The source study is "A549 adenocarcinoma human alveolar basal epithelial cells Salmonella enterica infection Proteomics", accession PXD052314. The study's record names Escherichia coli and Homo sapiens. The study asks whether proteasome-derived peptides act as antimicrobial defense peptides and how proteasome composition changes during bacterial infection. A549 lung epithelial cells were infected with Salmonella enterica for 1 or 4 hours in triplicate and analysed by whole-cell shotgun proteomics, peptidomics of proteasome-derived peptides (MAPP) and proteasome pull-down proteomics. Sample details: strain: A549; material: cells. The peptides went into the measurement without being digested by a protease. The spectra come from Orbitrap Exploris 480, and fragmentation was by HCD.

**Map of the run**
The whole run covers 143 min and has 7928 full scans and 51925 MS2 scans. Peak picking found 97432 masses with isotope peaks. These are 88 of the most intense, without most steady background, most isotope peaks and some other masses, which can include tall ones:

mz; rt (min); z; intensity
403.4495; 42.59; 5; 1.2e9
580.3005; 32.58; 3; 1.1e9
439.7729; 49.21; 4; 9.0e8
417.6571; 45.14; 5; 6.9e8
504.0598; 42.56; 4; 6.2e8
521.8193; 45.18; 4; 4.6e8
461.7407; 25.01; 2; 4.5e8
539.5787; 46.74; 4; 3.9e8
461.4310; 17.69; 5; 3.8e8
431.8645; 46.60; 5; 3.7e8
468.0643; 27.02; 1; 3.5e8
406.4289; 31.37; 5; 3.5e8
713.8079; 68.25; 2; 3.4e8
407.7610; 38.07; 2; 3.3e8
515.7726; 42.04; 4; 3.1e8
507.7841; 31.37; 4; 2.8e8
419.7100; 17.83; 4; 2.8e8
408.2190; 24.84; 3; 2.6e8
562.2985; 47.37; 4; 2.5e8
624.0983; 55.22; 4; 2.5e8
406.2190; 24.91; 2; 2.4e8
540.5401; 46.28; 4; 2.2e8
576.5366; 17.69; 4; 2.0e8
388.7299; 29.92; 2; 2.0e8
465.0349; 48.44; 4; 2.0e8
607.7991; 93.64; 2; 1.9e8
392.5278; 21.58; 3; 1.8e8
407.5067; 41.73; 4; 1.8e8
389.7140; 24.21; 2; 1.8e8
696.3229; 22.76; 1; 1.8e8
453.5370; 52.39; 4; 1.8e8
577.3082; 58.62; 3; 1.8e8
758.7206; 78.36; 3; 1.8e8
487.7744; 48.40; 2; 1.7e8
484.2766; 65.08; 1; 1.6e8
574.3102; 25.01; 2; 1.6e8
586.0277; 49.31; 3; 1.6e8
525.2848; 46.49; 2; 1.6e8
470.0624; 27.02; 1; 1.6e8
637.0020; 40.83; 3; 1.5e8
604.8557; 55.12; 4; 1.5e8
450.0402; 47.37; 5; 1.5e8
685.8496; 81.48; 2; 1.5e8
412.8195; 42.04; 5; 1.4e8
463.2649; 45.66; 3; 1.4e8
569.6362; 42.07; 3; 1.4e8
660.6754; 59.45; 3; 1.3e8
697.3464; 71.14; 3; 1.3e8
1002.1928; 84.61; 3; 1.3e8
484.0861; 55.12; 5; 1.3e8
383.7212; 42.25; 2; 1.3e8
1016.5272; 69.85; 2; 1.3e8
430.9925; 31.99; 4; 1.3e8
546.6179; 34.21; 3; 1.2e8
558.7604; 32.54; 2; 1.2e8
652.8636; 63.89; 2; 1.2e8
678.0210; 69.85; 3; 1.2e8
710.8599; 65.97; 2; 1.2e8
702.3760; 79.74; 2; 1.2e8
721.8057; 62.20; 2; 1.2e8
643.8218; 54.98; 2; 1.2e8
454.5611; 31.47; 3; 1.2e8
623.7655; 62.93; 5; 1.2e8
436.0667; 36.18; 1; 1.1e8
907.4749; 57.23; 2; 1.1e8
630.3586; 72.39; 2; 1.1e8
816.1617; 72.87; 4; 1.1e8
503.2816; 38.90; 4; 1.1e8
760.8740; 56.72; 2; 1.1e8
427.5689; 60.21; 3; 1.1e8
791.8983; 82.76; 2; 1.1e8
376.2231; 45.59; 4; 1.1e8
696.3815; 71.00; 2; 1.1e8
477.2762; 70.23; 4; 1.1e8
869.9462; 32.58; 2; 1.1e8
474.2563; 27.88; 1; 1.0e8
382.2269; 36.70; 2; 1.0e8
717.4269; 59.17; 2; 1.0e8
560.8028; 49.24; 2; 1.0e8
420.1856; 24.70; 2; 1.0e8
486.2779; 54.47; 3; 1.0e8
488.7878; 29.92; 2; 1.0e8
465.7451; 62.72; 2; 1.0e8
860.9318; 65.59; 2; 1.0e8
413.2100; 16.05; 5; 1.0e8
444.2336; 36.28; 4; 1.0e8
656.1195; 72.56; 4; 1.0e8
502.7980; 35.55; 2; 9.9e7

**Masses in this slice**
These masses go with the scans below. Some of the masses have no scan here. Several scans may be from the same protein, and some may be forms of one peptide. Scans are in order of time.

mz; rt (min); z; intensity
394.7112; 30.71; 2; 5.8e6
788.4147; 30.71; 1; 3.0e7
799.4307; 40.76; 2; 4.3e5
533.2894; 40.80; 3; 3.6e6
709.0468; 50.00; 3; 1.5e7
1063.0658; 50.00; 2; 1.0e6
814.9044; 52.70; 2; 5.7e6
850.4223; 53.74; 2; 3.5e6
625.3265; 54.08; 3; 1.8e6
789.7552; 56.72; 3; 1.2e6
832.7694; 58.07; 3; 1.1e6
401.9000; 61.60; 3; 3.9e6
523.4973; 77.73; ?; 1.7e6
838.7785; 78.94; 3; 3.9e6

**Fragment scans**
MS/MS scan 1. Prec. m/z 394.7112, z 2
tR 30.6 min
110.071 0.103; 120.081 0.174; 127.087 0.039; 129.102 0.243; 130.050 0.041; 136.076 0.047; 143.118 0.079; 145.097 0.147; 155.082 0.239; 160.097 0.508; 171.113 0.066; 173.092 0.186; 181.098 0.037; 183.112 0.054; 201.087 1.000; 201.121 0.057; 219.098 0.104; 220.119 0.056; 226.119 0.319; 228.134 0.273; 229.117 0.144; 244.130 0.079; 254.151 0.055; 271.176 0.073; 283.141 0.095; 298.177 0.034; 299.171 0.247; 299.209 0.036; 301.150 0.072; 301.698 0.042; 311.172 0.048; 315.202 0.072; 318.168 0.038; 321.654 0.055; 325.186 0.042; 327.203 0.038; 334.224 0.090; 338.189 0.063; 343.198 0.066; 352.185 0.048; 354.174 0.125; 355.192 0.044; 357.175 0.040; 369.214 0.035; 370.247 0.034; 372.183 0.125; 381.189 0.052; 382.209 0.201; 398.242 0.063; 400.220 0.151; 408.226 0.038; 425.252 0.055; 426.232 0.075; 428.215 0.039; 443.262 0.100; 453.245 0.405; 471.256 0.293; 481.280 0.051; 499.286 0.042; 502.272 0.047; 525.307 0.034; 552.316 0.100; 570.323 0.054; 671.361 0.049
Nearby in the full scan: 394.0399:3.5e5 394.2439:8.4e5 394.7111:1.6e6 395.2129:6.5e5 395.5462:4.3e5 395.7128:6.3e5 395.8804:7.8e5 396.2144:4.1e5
Candidates: {"ATAVGAVEA": "90%"}
Labelled peaks:
110.071 0.103 "?"; 120.081 0.174 "?"; 127.087 0.039 "?"; 129.102 0.243 "?"; 130.050 0.041 "?"; 136.076 0.047 "?"; 143.118 0.079 "AV-CO internal"; 145.097 0.147 "a2"; 155.082 0.239 "b2-H2O"; 160.097 0.508 "?"; 171.113 0.066 "AV internal"; 173.092 0.186 "b2"; 181.098 0.037 "?"; 183.112 0.054 "?"; 201.087 1.000 "y2-H2O"; 201.121 0.057 "?"; 219.098 0.104 "y2"; 220.119 0.056 "?"; 226.119 0.319 "b3-H2O"; 228.134 0.273 "AVG internal"; 229.117 0.144 "VE internal"; 244.130 0.079 "b3"; 254.151 0.055 "?"; 271.176 0.073 "?"; 283.141 0.095 "?"; 298.177 0.034 "?"; 299.171 0.247 "AVGA internal"; 299.209 0.036 "?"; 301.150 0.072 "?"; 301.698 0.042 "?"; 311.172 0.048 "?"; 315.202 0.072 "a4"; 318.168 0.038 "y3"; 321.654 0.055 "?"; 325.186 0.042 "b4-H2O"; 327.203 0.038 "VGAV internal"; 334.224 0.090 "?"; 338.189 0.063 "?"; 343.198 0.066 "b4"; 352.185 0.048 "?"; 354.174 0.125 "?"; 355.192 0.044 "?"; 357.175 0.040 "GAVE internal"; 369.214 0.035 "?"; 370.247 0.034 "?"; 372.183 0.125 "?"; 381.189 0.052 "?"; 382.209 0.201 "b5-H2O"; 398.242 0.063 "?"; 400.220 0.151 "b5"; 408.226 0.038 "?"; 425.252 0.055 "?"; 426.232 0.075 "?"; 428.215 0.039 "y5-H2O"; 443.262 0.100 "a6"; 453.245 0.405 "b6-H2O"; 471.256 0.293 "b6"; 481.280 0.051 "?"; 499.286 0.042 "?"; 502.272 0.047 "?"; 525.307 0.034 "?"; 552.316 0.100 "b7-H2O"; 570.323 0.054 "b7"; 671.361 0.049 "?"

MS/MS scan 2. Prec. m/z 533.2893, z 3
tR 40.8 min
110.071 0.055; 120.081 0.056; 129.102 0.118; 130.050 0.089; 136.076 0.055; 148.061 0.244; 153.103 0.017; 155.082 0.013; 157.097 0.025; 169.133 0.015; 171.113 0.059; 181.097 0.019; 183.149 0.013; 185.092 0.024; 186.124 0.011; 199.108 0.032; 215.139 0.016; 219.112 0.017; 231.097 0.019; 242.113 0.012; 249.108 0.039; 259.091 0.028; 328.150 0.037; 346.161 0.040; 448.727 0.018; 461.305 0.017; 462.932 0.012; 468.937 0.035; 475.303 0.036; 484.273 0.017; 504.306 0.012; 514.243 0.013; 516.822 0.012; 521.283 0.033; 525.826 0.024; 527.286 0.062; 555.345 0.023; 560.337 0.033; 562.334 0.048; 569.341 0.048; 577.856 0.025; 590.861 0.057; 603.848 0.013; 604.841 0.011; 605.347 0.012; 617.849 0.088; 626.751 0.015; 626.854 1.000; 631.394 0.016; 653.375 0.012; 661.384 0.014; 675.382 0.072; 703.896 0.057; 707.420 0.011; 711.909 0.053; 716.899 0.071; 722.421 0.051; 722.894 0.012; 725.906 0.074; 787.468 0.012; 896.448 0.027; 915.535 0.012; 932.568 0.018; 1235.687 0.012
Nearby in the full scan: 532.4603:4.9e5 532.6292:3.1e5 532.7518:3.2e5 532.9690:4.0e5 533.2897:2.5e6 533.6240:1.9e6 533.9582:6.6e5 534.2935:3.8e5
Candidates: {"ELRRLAPITSDPTE": "98%"}
Labelled peaks:
110.071 0.055 "?"; 120.081 0.056 "?"; 129.102 0.118 "?"; 130.050 0.089 "y1-H2O"; 136.076 0.055 "?"; 148.061 0.244 "y1"; 153.103 0.017 "?"; 155.082 0.013 "?"; 157.097 0.025 "?"; 169.133 0.015 "?"; 171.113 0.059 "PT-CO internal"; 181.097 0.019 "PT-H2O internal"; 183.149 0.013 "?"; 185.092 0.024 "?"; 186.124 0.011 "?"; 199.108 0.032 "PT internal"; 215.139 0.016 "a2"; 219.112 0.017 "?"; 231.097 0.019 "y2-H2O"; 242.113 0.012 "?"; 249.108 0.039 "y2"; 259.091 0.028 "?"; 328.150 0.037 "y3-H2O"; 346.161 0.040 "y3"; 448.727 0.018 "?"; 461.305 0.017 "?"; 462.932 0.012 "?"; 468.937 0.035 "?"; 475.303 0.036 "b8++"; 484.273 0.017 "?"; 504.306 0.012 "?"; 514.243 0.013 "?"; 516.822 0.012 "b9-H2O++"; 521.283 0.033 "?"; 525.826 0.024 "b9++"; 527.286 0.062 "p-H2O+++"; 555.345 0.023 "?"; 560.337 0.033 "b10-H2O++"; 562.334 0.048 "?"; 569.341 0.048 "b10++"; 577.856 0.025 "?"; 590.861 0.057 "?"; 603.848 0.013 "?"; 604.841 0.011 "?"; 605.347 0.012 "?"; 617.849 0.088 "b11-H2O++"; 626.751 0.015 "?"; 626.854 1.000 "b11++"; 631.394 0.016 "?"; 653.375 0.012 "?"; 661.384 0.014 "?"; 675.382 0.072 "b12++"; 703.896 0.057 "?"; 707.420 0.011 "?"; 711.909 0.053 "?"; 716.899 0.071 "b13-H2O++"; 722.421 0.051 "?"; 722.894 0.012 "?"; 725.906 0.074 "b13++"; 787.468 0.012 "?"; 896.448 0.027 "?"; 915.535 0.012 "?"; 932.568 0.018 "b8-NH3"; 1235.687 0.012 "b11-NH3"

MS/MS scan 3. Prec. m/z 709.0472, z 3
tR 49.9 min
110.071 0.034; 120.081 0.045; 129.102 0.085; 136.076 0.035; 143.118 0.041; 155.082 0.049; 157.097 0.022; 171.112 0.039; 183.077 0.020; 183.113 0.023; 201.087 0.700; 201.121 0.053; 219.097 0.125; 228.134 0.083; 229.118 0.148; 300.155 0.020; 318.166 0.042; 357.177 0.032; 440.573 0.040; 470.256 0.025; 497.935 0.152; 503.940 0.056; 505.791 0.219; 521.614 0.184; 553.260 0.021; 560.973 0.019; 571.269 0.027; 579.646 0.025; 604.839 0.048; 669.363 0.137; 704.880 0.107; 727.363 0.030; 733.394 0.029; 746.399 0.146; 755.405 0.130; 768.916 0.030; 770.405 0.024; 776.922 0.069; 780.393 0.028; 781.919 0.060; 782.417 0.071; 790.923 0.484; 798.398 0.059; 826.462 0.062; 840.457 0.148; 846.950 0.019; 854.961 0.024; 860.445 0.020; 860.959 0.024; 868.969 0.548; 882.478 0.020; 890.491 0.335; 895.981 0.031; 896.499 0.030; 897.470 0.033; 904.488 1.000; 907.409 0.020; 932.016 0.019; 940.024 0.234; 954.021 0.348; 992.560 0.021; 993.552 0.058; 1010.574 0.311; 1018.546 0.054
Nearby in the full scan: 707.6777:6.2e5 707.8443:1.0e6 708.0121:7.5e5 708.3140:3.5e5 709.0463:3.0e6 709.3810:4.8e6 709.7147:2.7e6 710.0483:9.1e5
Candidates: {"RRLAPITSDPTEATAVGAVEA": "99%"}
Labelled peaks:
110.071 0.034 "?"; 120.081 0.045 "?"; 129.102 0.085 "VG-CO internal"; 136.076 0.035 "?"; 143.118 0.041 "AV-CO internal"; 155.082 0.049 "?"; 157.097 0.022 "VG internal"; 171.112 0.039 "AV internal"; 183.077 0.020 "?"; 183.113 0.023 "?"; 201.087 0.700 "y2-H2O"; 201.121 0.053 "VE-CO internal"; 219.097 0.125 "y2"; 228.134 0.083 "AVG internal"; 229.118 0.148 "VE internal"; 300.155 0.020 "y3-H2O"; 318.166 0.042 "y3"; 357.177 0.032 "GAVE internal"; 440.573 0.040 "?"; 470.256 0.025 "?"; 497.935 0.152 "?"; 503.940 0.056 "?"; 505.791 0.219 "b9++"; 521.614 0.184 "?"; 553.260 0.021 "?"; 560.973 0.019 "?"; 571.269 0.027 "PTEATA internal"; 579.646 0.025 "?"; 604.839 0.048 "b11++"; 669.363 0.137 "b12++"; 704.880 0.107 "b13++"; 727.363 0.030 "?"; 733.394 0.029 "?"; 746.399 0.146 "b14-H2O++"; 755.405 0.130 "b14++"; 768.916 0.030 "?"; 770.405 0.024 "y9-H2O"; 776.922 0.069 "?"; 780.393 0.028 "?"; 781.919 0.060 "b15-H2O++"; 782.417 0.071 "b15-NH3++"; 790.923 0.484 "b15++"; 798.398 0.059 "?"; 826.462 0.062 "?"; 840.457 0.148 "b16++"; 846.950 0.019 "?"; 854.961 0.024 "?"; 860.445 0.020 "?"; 860.959 0.024 "?"; 868.969 0.548 "b17++"; 882.478 0.020 "?"; 890.491 0.335 "?"; 895.981 0.031 "b18-NH3++"; 896.499 0.030 "?"; 897.470 0.033 "?"; 904.488 1.000 "b18++"; 907.409 0.020 "?"; 932.016 0.019 "?"; 940.024 0.234 "?"; 954.021 0.348 "b19++"; 992.560 0.021 "b9-H2O"; 993.552 0.058 "b9-NH3"; 1010.574 0.311 "b9"; 1018.546 0.054 "b20++"

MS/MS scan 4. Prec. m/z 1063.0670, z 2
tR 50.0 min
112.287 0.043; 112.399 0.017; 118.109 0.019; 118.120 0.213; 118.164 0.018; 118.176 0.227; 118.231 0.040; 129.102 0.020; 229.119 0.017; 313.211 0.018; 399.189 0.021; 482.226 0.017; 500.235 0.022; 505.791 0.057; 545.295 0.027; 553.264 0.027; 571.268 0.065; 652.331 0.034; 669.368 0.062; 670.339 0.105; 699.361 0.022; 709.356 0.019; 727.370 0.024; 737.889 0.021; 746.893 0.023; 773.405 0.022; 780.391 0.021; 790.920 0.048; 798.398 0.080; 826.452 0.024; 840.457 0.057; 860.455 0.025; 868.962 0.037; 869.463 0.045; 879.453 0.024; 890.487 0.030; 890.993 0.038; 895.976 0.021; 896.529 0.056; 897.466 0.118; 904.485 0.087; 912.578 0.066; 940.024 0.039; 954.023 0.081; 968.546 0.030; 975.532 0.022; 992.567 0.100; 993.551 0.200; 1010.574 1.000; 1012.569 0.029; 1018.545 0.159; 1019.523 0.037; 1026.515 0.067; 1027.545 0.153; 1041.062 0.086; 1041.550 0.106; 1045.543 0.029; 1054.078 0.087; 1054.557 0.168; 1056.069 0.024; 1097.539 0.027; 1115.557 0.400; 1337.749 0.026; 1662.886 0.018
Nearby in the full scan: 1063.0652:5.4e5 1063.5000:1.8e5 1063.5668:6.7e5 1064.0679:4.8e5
The same neutral mass as scan 3, at another charge and at about the same time. Shared peaks include that scan's b9, b12++, b15++, b16++, b17++, b18++, b19++ and b20++.
Candidates: {"RRLAPITSDPTEATAVGAVEA": "90%"}
Labelled peaks:
112.287 0.043 "?"; 112.399 0.017 "?"; 118.109 0.019 "?"; 118.120 0.213 "?"; 118.164 0.018 "?"; 118.176 0.227 "?"; 118.231 0.040 "?"; 129.102 0.020 "?"; 229.119 0.017 "VE internal"; 313.211 0.018 "b2"; 399.189 0.021 "PTEA internal"; 482.226 0.017 "?"; 500.235 0.022 "PTEAT internal"; 505.791 0.057 "?"; 545.295 0.027 "y6"; 553.264 0.027 "?"; 571.268 0.065 "PTEATA internal"; 652.331 0.034 "?"; 669.368 0.062 "b12++"; 670.339 0.105 "?"; 699.361 0.022 "y8-H2O"; 709.356 0.019 "?"; 727.370 0.024 "?"; 737.889 0.021 "?"; 746.893 0.023 "b14-NH3++"; 773.405 0.022 "?"; 780.391 0.021 "?"; 790.920 0.048 "b15++"; 798.398 0.080 "?"; 826.452 0.024 "?"; 840.457 0.057 "b16++"; 860.455 0.025 "b17-NH3++"; 868.962 0.037 "b17++"; 869.463 0.045 "b17++ isotope"; 879.453 0.024 "?"; 890.487 0.030 "?"; 890.993 0.038 "?"; 895.976 0.021 "b18-NH3++"; 896.529 0.056 "?"; 897.466 0.118 "?"; 904.485 0.087 "b18++"; 912.578 0.066 "?"; 940.024 0.039 "?"; 954.023 0.081 "b19++"; 968.546 0.030 "?"; 975.532 0.022 "?"; 992.567 0.100 "b9-H2O"; 993.551 0.200 "b9-NH3"; 1010.574 1.000 "b9"; 1012.569 0.029 "?"; 1018.545 0.159 "b20++"; 1019.523 0.037 "?"; 1026.515 0.067 "?"; 1027.545 0.153 "?"; 1041.062 0.086 "?"; 1041.550 0.106 "?"; 1045.543 0.029 "?"; 1054.078 0.087 "?"; 1054.557 0.168 "p-NH3++"; 1056.069 0.024 "?"; 1097.539 0.027 "y12-H2O"; 1115.557 0.400 "y12"; 1337.749 0.026 "?"; 1662.886 0.018 "b16-NH3"

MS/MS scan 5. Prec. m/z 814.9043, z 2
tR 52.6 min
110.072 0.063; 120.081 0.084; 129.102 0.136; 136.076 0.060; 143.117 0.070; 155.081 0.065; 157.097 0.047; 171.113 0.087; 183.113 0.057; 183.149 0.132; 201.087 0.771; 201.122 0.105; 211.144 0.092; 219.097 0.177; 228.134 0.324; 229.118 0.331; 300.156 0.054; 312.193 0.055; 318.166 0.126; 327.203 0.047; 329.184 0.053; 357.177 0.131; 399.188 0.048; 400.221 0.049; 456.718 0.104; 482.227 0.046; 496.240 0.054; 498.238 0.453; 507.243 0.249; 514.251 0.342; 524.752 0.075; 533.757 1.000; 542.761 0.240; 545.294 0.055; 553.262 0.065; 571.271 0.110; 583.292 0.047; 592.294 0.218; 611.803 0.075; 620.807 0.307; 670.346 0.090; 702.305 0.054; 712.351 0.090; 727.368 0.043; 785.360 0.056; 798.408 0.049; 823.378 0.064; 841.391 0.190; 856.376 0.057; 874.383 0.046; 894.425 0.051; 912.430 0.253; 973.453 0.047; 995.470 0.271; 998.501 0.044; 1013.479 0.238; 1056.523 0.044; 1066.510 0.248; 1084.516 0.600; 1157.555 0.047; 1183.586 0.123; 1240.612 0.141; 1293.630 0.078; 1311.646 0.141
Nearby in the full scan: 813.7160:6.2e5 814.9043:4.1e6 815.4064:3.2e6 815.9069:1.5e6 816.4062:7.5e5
Against scan 3, the neutral mass is about 496.33 Da lighter. Recurring here: scan 3's y2 and y3. Moved by the same mass: scan 3's b9 to 514.251 (b5 here).
Candidates: {"PITSDPTEATAVGAVEA": "99%"}
Labelled peaks:
110.072 0.063 "?"; 120.081 0.084 "?"; 129.102 0.136 "VG-CO internal"; 136.076 0.060 "?"; 143.117 0.070 "AV-CO internal"; 155.081 0.065 "?"; 157.097 0.047 "VG internal"; 171.113 0.087 "AV internal"; 183.113 0.057 "?"; 183.149 0.132 "a2"; 201.087 0.771 "y2-H2O"; 201.122 0.105 "VE-CO internal"; 211.144 0.092 "b2"; 219.097 0.177 "y2"; 228.134 0.324 "AVG internal"; 229.118 0.331 "VE internal"; 300.156 0.054 "y3-H2O"; 312.193 0.055 "b3"; 318.166 0.126 "y3"; 327.203 0.047 "VGAV internal"; 329.184 0.053 "TAVG internal"; 357.177 0.131 "GAVE internal"; 399.188 0.048 "PTEA internal"; 400.221 0.049 "?"; 456.718 0.104 "?"; 482.227 0.046 "?"; 496.240 0.054 "b5-H2O"; 498.238 0.453 "?"; 507.243 0.249 "?"; 514.251 0.342 "b5"; 524.752 0.075 "?"; 533.757 1.000 "?"; 542.761 0.240 "?"; 545.294 0.055 "y6"; 553.262 0.065 "?"; 571.271 0.110 "PTEATA internal"; 583.292 0.047 "?"; 592.294 0.218 "?"; 611.803 0.075 "?"; 620.807 0.307 "?"; 670.346 0.090 "?"; 702.305 0.054 "?"; 712.351 0.090 "b7"; 727.368 0.043 "?"; 785.360 0.056 "?"; 798.408 0.049 "?"; 823.378 0.064 "b8-H2O"; 841.391 0.190 "b8"; 856.376 0.057 "?"; 874.383 0.046 "?"; 894.425 0.051 "b9-H2O"; 912.430 0.253 "b9"; 973.453 0.047 "?"; 995.470 0.271 "b10-H2O"; 998.501 0.044 "?"; 1013.479 0.238 "b10"; 1056.523 0.044 "a11"; 1066.510 0.248 "b11-H2O"; 1084.516 0.600 "b11"; 1157.555 0.047 "?"; 1183.586 0.123 "b12"; 1240.612 0.141 "b13"; 1293.630 0.078 "b14-H2O"; 1311.646 0.141 "b14"

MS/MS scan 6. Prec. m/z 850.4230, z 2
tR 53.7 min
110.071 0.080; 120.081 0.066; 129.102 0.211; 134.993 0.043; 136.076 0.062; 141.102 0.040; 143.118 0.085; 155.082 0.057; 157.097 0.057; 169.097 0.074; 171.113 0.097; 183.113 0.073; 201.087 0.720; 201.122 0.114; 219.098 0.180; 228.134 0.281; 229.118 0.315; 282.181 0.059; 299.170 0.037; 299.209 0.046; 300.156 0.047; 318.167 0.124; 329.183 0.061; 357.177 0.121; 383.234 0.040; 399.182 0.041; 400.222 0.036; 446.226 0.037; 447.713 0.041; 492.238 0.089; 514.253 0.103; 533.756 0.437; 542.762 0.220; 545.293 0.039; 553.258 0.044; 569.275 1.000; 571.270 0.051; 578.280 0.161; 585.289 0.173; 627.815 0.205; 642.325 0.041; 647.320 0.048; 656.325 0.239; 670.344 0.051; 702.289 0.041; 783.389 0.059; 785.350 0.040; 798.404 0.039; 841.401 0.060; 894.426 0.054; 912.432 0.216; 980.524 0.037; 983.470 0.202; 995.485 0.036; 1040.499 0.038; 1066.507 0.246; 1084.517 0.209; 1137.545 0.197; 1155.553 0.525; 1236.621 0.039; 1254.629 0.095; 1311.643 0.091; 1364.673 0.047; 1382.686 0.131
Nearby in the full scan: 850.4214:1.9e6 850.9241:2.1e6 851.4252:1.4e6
Compared with scan 5, the neutral mass is about 71.04 Da heavier. Shared peaks include that scan's y2, y3 and y6. Shifted by that mass: scan 5's b2 to 282.181 (b3 here), b3 to 383.234 (b4 here), b5 to 585.289 (b6 here), b7 to 783.389 (b8 here), b8 to 912.432 (b9 here).
Candidates: {"APITSDPTEATAVGAVEA": "99%"}
Labelled peaks:
110.071 0.080 "?"; 120.081 0.066 "?"; 129.102 0.211 "VG-CO internal"; 134.993 0.043 "?"; 136.076 0.062 "?"; 141.102 0.040 "a2"; 143.118 0.085 "AV-CO internal"; 155.082 0.057 "?"; 157.097 0.057 "VG internal"; 169.097 0.074 "b2"; 171.113 0.097 "AV internal"; 183.113 0.073 "?"; 201.087 0.720 "y2-H2O"; 201.122 0.114 "VE-CO internal"; 219.098 0.180 "y2"; 228.134 0.281 "AVG internal"; 229.118 0.315 "VE internal"; 282.181 0.059 "b3"; 299.170 0.037 "AVGA internal"; 299.209 0.046 "?"; 300.156 0.047 "y3-H2O"; 318.167 0.124 "y3"; 329.183 0.061 "TAVG internal"; 357.177 0.121 "GAVE internal"; 383.234 0.040 "b4"; 399.182 0.041 "?"; 400.222 0.036 "?"; 446.226 0.037 "y5"; 447.713 0.041 "?"; 492.238 0.089 "?"; 514.253 0.103 "PITSD internal"; 533.756 0.437 "?"; 542.762 0.220 "?"; 545.293 0.039 "y6"; 553.258 0.044 "?"; 569.275 1.000 "?"; 571.270 0.051 "PTEATA internal"; 578.280 0.161 "?"; 585.289 0.173 "b6"; 627.815 0.205 "?"; 642.325 0.041 "?"; 647.320 0.048 "?"; 656.325 0.239 "?"; 670.344 0.051 "?"; 702.289 0.041 "?"; 783.389 0.059 "b8"; 785.350 0.040 "?"; 798.404 0.039 "?"; 841.401 0.060 "?"; 894.426 0.054 "b9-H2O"; 912.432 0.216 "b9"; 980.524 0.037 "?"; 983.470 0.202 "b10"; 995.485 0.036 "?"; 1040.499 0.038 "?"; 1066.507 0.246 "b11-H2O"; 1084.517 0.209 "b11"; 1137.545 0.197 "b12-H2O"; 1155.553 0.525 "b12"; 1236.621 0.039 "b13-H2O"; 1254.629 0.095 "b13"; 1311.643 0.091 "b14"; 1364.673 0.047 "b15-H2O"; 1382.686 0.131 "b15"

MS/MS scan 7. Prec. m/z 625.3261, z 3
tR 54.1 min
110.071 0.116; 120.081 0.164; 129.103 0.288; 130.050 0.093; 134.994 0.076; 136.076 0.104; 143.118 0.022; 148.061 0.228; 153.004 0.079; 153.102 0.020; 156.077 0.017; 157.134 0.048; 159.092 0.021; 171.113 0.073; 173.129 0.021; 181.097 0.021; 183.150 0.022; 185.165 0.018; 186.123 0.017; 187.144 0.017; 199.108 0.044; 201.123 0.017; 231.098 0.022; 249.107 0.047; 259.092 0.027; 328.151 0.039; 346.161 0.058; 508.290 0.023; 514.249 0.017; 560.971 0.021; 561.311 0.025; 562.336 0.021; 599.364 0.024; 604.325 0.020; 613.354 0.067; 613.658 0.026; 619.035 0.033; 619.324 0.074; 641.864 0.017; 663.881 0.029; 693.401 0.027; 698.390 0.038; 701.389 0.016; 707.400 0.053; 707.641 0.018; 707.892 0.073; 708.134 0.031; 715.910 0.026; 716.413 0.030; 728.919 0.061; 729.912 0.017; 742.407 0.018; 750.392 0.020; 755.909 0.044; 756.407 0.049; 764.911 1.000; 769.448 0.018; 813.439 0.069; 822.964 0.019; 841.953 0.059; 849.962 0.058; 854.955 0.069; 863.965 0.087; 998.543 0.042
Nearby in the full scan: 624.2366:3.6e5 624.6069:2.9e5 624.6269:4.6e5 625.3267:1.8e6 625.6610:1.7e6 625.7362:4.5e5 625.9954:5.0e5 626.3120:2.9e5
Compared with scan 2, the neutral mass is about 276.11 Da heavier. Shared peaks include scan 2's y1, y2 and y3. Shifted by that mass, divided by the ion's charge: scan 2's b8++ to 613.354 (b10++ here), b9++ to 663.881 (b11++ here), b10++ to 707.400 (b12++ here), b11++ to 764.911 (b13++ here), b12++ to 813.439 (b14++ here).
Candidates: {"FEELRRLAPITSDPTE": "90%"}
Labelled peaks:
110.071 0.116 "?"; 120.081 0.164 "Imm-F"; 129.103 0.288 "?"; 130.050 0.093 "y1-H2O"; 134.994 0.076 "?"; 136.076 0.104 "?"; 143.118 0.022 "?"; 148.061 0.228 "y1"; 153.004 0.079 "?"; 153.102 0.020 "?"; 156.077 0.017 "?"; 157.134 0.048 "?"; 159.092 0.021 "?"; 171.113 0.073 "PT-CO internal"; 173.129 0.021 "?"; 181.097 0.021 "PT-H2O internal"; 183.150 0.022 "?"; 185.165 0.018 "?"; 186.123 0.017 "?"; 187.144 0.017 "?"; 199.108 0.044 "PT internal"; 201.123 0.017 "?"; 231.098 0.022 "y2-H2O"; 249.107 0.047 "y2"; 259.092 0.027 "EE internal"; 328.151 0.039 "y3-H2O"; 346.161 0.058 "y3"; 508.290 0.023 "b8++"; 514.249 0.017 "PITSD internal"; 560.971 0.021 "?"; 561.311 0.025 "?"; 562.336 0.021 "?"; 599.364 0.024 "?"; 604.325 0.020 "?"; 613.354 0.067 "b10++"; 613.658 0.026 "?"; 619.035 0.033 "?"; 619.324 0.074 "p-H2O+++"; 641.864 0.017 "?"; 663.881 0.029 "b11++"; 693.401 0.027 "?"; 698.390 0.038 "b12-H2O++"; 701.389 0.016 "?"; 707.400 0.053 "b12++"; 707.641 0.018 "?"; 707.892 0.073 "?"; 708.134 0.031 "?"; 715.910 0.026 "?"; 716.413 0.030 "?"; 728.919 0.061 "?"; 729.912 0.017 "?"; 742.407 0.018 "?"; 750.392 0.020 "?"; 755.909 0.044 "b13-H2O++"; 756.407 0.049 "b13-H2O++ isotope"; 764.911 1.000 "b13++"; 769.448 0.018 "?"; 813.439 0.069 "b14++"; 822.964 0.019 "?"; 841.953 0.059 "?"; 849.962 0.058 "?"; 854.955 0.069 "b15-H2O++"; 863.965 0.087 "b15++"; 998.543 0.042 "b8-NH3"

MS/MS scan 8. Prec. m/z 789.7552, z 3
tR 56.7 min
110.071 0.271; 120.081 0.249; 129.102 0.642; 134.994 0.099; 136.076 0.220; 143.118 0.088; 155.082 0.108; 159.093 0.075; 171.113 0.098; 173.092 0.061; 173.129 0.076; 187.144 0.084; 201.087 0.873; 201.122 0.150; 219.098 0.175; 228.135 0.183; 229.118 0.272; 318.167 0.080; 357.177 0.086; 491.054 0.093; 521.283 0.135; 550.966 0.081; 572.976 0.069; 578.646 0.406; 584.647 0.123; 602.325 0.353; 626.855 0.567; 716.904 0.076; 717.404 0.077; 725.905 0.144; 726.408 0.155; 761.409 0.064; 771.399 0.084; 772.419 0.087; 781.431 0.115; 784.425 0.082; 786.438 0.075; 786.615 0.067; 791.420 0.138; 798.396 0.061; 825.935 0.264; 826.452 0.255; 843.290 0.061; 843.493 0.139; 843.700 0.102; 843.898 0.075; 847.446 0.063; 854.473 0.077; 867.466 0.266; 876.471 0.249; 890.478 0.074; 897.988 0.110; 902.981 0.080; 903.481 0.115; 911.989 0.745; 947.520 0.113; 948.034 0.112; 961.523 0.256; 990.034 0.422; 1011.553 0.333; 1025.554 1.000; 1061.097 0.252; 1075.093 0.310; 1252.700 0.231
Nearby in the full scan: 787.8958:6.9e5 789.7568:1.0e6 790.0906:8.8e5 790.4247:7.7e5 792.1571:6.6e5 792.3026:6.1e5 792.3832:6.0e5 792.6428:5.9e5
Relative to scan 3, this peptide measures about 242.12 Da heavier. Shared peaks include scan 3's y2 and y3. Moved by the same mass, divided by the ion's charge: scan 3's b9 to 1252.700 (b11 here), b9++ to 626.855 (b11++ here), b11++ to 725.905 (b13++ here), b14++ to 876.471 (b16++ here), b15++ to 911.989 (b17++ here).
Candidates: {"ELRRLAPITSDPTEATAVGAVEA": "90%"}
Labelled peaks:
110.071 0.271 "?"; 120.081 0.249 "?"; 129.102 0.642 "?"; 134.994 0.099 "?"; 136.076 0.220 "?"; 143.118 0.088 "AV-CO internal"; 155.082 0.108 "AT-H2O internal"; 159.093 0.075 "?"; 171.113 0.098 "AV internal"; 173.092 0.061 "AT internal"; 173.129 0.076 "?"; 187.144 0.084 "?"; 201.087 0.873 "y2-H2O"; 201.122 0.150 "VE-CO internal"; 219.098 0.175 "y2"; 228.135 0.183 "AVG internal"; 229.118 0.272 "VE internal"; 318.167 0.080 "y3"; 357.177 0.086 "GAVE internal"; 491.054 0.093 "?"; 521.283 0.135 "?"; 550.966 0.081 "?"; 572.976 0.069 "?"; 578.646 0.406 "?"; 584.647 0.123 "?"; 602.325 0.353 "?"; 626.855 0.567 "b11++"; 716.904 0.076 "b13-H2O++"; 717.404 0.077 "b13-H2O++ isotope"; 725.905 0.144 "b13++"; 726.408 0.155 "b13++ isotope"; 761.409 0.064 "?"; 771.399 0.084 "?"; 772.419 0.087 "?"; 781.431 0.115 "?"; 784.425 0.082 "?"; 786.438 0.075 "?"; 786.615 0.067 "?"; 791.420 0.138 "?"; 798.396 0.061 "?"; 825.935 0.264 "?"; 826.452 0.255 "?"; 843.290 0.061 "?"; 843.493 0.139 "?"; 843.700 0.102 "?"; 843.898 0.075 "?"; 847.446 0.063 "?"; 854.473 0.077 "?"; 867.466 0.266 "b16-H2O++"; 876.471 0.249 "b16++"; 890.478 0.074 "?"; 897.988 0.110 "?"; 902.981 0.080 "b17-H2O++"; 903.481 0.115 "b17-NH3++"; 911.989 0.745 "b17++"; 947.520 0.113 "?"; 948.034 0.112 "?"; 961.523 0.256 "b18++"; 990.034 0.422 "b19++"; 1011.553 0.333 "?"; 1025.554 1.000 "b20++"; 1061.097 0.252 "?"; 1075.093 0.310 "b21++"; 1252.700 0.231 "b11"

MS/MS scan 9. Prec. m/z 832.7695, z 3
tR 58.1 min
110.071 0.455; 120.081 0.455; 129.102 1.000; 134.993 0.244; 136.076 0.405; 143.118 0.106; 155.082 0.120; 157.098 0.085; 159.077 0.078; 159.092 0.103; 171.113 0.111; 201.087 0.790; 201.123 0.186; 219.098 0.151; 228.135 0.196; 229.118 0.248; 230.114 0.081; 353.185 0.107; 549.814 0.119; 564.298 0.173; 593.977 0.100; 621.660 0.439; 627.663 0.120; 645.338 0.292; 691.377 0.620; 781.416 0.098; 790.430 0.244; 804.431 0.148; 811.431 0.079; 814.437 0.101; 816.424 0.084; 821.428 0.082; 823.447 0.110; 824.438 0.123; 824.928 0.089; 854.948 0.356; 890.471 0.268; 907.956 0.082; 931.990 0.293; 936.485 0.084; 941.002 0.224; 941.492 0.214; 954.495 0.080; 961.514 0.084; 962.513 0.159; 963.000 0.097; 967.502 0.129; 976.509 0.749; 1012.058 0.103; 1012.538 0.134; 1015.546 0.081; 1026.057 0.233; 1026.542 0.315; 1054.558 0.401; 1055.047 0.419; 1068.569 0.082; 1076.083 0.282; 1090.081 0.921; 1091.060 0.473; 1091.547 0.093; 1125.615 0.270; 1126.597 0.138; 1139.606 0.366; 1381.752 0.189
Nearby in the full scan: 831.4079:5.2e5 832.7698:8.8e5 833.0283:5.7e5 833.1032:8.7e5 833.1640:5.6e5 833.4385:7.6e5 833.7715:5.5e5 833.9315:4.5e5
Compared with scan 8, this peptide measures about 129.04 Da heavier. Shared peaks include scan 8's y2. Moved by the same mass, divided by the ion's charge: that scan's b11 to 1381.752 (b12 here), b11++ to 691.377 (b12++ here), b13++ to 790.430 (b14++ here), b16++ to 941.002 (b17++ here), b17++ to 976.509 (b18++ here).
Candidates: {"EELRRLAPITSDPTEATAVGAVEA": "90%"}
Labelled peaks:
110.071 0.455 "?"; 120.081 0.455 "?"; 129.102 1.000 "?"; 134.993 0.244 "?"; 136.076 0.405 "?"; 143.118 0.106 "?"; 155.082 0.120 "?"; 157.098 0.085 "?"; 159.077 0.078 "?"; 159.092 0.103 "?"; 171.113 0.111 "?"; 201.087 0.790 "y2-H2O"; 201.123 0.186 "?"; 219.098 0.151 "y2"; 228.135 0.196 "AVG internal"; 229.118 0.248 "?"; 230.114 0.081 "?"; 353.185 0.107 "?"; 549.814 0.119 "?"; 564.298 0.173 "?"; 593.977 0.100 "?"; 621.660 0.439 "?"; 627.663 0.120 "?"; 645.338 0.292 "?"; 691.377 0.620 "b12++"; 781.416 0.098 "b14-H2O++"; 790.430 0.244 "b14++"; 804.431 0.148 "?"; 811.431 0.079 "?"; 814.437 0.101 "?"; 816.424 0.084 "?"; 821.428 0.082 "?"; 823.447 0.110 "?"; 824.438 0.123 "?"; 824.928 0.089 "?"; 854.948 0.356 "b15++"; 890.471 0.268 "b16++"; 907.956 0.082 "?"; 931.990 0.293 "b17-H2O++"; 936.485 0.084 "?"; 941.002 0.224 "b17++"; 941.492 0.214 "?"; 954.495 0.080 "?"; 961.514 0.084 "?"; 962.513 0.159 "?"; 963.000 0.097 "?"; 967.502 0.129 "b18-H2O++"; 976.509 0.749 "b18++"; 1012.058 0.103 "?"; 1012.538 0.134 "?"; 1015.546 0.081 "?"; 1026.057 0.233 "b19++"; 1026.542 0.315 "?"; 1054.558 0.401 "b20++"; 1055.047 0.419 "?"; 1068.569 0.082 "?"; 1076.083 0.282 "?"; 1090.081 0.921 "b21++"; 1091.060 0.473 "?"; 1091.547 0.093 "?"; 1125.615 0.270 "?"; 1126.597 0.138 "?"; 1139.606 0.366 "b22++"; 1381.752 0.189 "b12"

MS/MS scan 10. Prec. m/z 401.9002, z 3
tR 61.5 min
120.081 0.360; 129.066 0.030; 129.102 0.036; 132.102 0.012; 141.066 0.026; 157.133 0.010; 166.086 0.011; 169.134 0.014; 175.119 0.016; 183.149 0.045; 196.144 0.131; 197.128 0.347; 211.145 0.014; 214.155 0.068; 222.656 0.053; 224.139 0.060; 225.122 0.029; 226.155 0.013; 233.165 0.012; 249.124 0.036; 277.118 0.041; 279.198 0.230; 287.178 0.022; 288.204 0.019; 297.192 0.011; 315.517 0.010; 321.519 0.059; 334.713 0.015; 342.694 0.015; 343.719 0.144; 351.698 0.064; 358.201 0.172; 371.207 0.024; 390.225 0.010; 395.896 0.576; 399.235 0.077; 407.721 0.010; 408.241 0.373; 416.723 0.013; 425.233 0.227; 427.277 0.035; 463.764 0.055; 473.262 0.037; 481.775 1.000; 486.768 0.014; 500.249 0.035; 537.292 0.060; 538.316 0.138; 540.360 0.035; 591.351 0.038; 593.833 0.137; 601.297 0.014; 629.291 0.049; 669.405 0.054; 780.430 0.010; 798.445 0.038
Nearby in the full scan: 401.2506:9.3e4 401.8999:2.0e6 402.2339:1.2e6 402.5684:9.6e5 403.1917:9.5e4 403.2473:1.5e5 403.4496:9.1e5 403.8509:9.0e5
Candidates: {"QLFEELRRL": "99%"}
Labelled peaks:
120.081 0.360 "Imm-F"; 129.066 0.030 "?"; 129.102 0.036 "?"; 132.102 0.012 "y1"; 141.066 0.026 "?"; 157.133 0.010 "?"; 166.086 0.011 "?"; 169.134 0.014 "?"; 175.119 0.016 "?"; 183.149 0.045 "?"; 196.144 0.131 "?"; 197.128 0.347 "?"; 211.145 0.014 "?"; 214.155 0.068 "a2"; 222.656 0.053 "y3++"; 224.139 0.060 "b2-H2O"; 225.122 0.029 "b2-NH3"; 226.155 0.013 "?"; 233.165 0.012 "?"; 249.124 0.036 "FE-CO internal"; 277.118 0.041 "FE internal"; 279.198 0.230 "y4++"; 287.178 0.022 "?"; 288.204 0.019 "y2"; 297.192 0.011 "?"; 315.517 0.010 "?"; 321.519 0.059 "y7+++"; 334.713 0.015 "y5-H2O++"; 342.694 0.015 "?"; 343.719 0.144 "y5++"; 351.698 0.064 "?"; 358.201 0.172 "?"; 371.207 0.024 "b3-H2O"; 390.225 0.010 "?"; 395.896 0.576 "p-H2O+++"; 399.235 0.077 "y6-H2O++"; 407.721 0.010 "?"; 408.241 0.373 "y6++"; 416.723 0.013 "?"; 425.233 0.227 "?"; 427.277 0.035 "y3-NH3"; 463.764 0.055 "?"; 473.262 0.037 "y7-NH3++"; 481.775 1.000 "y7++"; 486.768 0.014 "?"; 500.249 0.035 "b4-H2O"; 537.292 0.060 "?"; 538.316 0.138 "y8++"; 540.360 0.035 "y4-NH3"; 591.351 0.038 "?"; 593.833 0.137 "?"; 601.297 0.014 "?"; 629.291 0.049 "b5-H2O"; 669.405 0.054 "y5-NH3"; 780.430 0.010 "?"; 798.445 0.038 "y6-NH3"

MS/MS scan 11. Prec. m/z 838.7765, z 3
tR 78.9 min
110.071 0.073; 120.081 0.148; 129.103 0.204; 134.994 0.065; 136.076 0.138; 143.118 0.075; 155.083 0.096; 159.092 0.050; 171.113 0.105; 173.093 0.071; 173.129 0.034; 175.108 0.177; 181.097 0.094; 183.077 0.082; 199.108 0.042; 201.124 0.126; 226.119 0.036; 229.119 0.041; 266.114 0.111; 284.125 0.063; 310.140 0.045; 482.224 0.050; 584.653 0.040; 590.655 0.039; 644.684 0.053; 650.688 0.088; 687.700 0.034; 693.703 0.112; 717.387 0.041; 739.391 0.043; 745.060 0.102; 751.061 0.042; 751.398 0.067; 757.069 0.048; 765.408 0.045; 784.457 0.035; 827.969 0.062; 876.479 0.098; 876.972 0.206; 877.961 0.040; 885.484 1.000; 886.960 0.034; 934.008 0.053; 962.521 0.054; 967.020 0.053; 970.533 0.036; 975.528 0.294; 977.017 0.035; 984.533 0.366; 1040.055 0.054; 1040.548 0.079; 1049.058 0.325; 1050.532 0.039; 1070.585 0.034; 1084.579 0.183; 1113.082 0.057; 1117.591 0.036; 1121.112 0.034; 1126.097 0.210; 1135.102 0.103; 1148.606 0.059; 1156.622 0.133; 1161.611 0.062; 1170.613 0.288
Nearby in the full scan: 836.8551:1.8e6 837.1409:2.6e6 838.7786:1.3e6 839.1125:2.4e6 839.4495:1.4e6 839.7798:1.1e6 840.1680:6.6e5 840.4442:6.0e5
Candidates: {"QLFEELRRLAPITSDPTEATAVG": "90%"}
Labelled peaks:
110.071 0.073 "?"; 120.081 0.148 "Imm-F"; 129.103 0.204 "?"; 134.994 0.065 "?"; 136.076 0.138 "?"; 143.118 0.075 "AV-CO internal"; 155.083 0.096 "AT-H2O internal"; 159.092 0.050 "?"; 171.113 0.105 "AV internal"; 173.093 0.071 "AT internal"; 173.129 0.034 "?"; 175.108 0.177 "y2"; 181.097 0.094 "PT-H2O internal"; 183.077 0.082 "?"; 199.108 0.042 "PT internal"; 201.124 0.126 "?"; 226.119 0.036 "?"; 229.119 0.041 "?"; 266.114 0.111 "?"; 284.125 0.063 "?"; 310.140 0.045 "?"; 482.224 0.050 "?"; 584.653 0.040 "?"; 590.655 0.039 "?"; 644.684 0.053 "?"; 650.688 0.088 "?"; 687.700 0.034 "?"; 693.703 0.112 "?"; 717.387 0.041 "?"; 739.391 0.043 "?"; 745.060 0.102 "?"; 751.061 0.042 "?"; 751.398 0.067 "?"; 757.069 0.048 "?"; 765.408 0.045 "?"; 784.457 0.035 "b13++"; 827.969 0.062 "b14++"; 876.479 0.098 "b15-H2O++"; 876.972 0.206 "b15-NH3++"; 877.961 0.040 "?"; 885.484 1.000 "b15++"; 886.960 0.034 "?"; 934.008 0.053 "b16++"; 962.521 0.054 "?"; 967.020 0.053 "?"; 970.533 0.036 "?"; 975.528 0.294 "b17-H2O++"; 977.017 0.035 "?"; 984.533 0.366 "b17++"; 1040.055 0.054 "b18-H2O++"; 1040.548 0.079 "b18-NH3++"; 1049.058 0.325 "b18++"; 1050.532 0.039 "?"; 1070.585 0.034 "?"; 1084.579 0.183 "b19++"; 1113.082 0.057 "?"; 1117.591 0.036 "?"; 1121.112 0.034 "?"; 1126.097 0.210 "b20-H2O++"; 1135.102 0.103 "b20++"; 1148.606 0.059 "?"; 1156.622 0.133 "?"; 1161.611 0.062 "b21-H2O++"; 1170.613 0.288 "b21++"

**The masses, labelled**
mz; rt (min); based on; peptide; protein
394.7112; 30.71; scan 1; ATAVGAVEA; PKM
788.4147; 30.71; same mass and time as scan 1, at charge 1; ATAVGAVEA; PKM
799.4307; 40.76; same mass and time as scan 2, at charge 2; ELRRLAPITSDPTE; PKM
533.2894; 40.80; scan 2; ELRRLAPITSDPTE; PKM
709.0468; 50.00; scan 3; RRLAPITSDPTEATAVGAVEA; PKM
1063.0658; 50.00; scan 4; RRLAPITSDPTEATAVGAVEA; PKM
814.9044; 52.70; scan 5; PITSDPTEATAVGAVEA; PKM
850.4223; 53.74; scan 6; APITSDPTEATAVGAVEA; PKM
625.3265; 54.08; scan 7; FEELRRLAPITSDPTE; PKM
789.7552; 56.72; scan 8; ELRRLAPITSDPTEATAVGAVEA; PKM
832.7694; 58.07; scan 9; EELRRLAPITSDPTEATAVGAVEA; PKM
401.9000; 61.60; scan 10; QLFEELRRL; PKM
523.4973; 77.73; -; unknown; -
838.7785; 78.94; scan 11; QLFEELRRLAPITSDPTEATAVG; PKM

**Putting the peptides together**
- Scans 1, 2, 3, 4, 5, 6, 7, 8, 9, 10 and 11: 10 peptides of Pyruvate kinase PKM (PKM, P14618). These scans cover residues 393-419 of its 531 residues.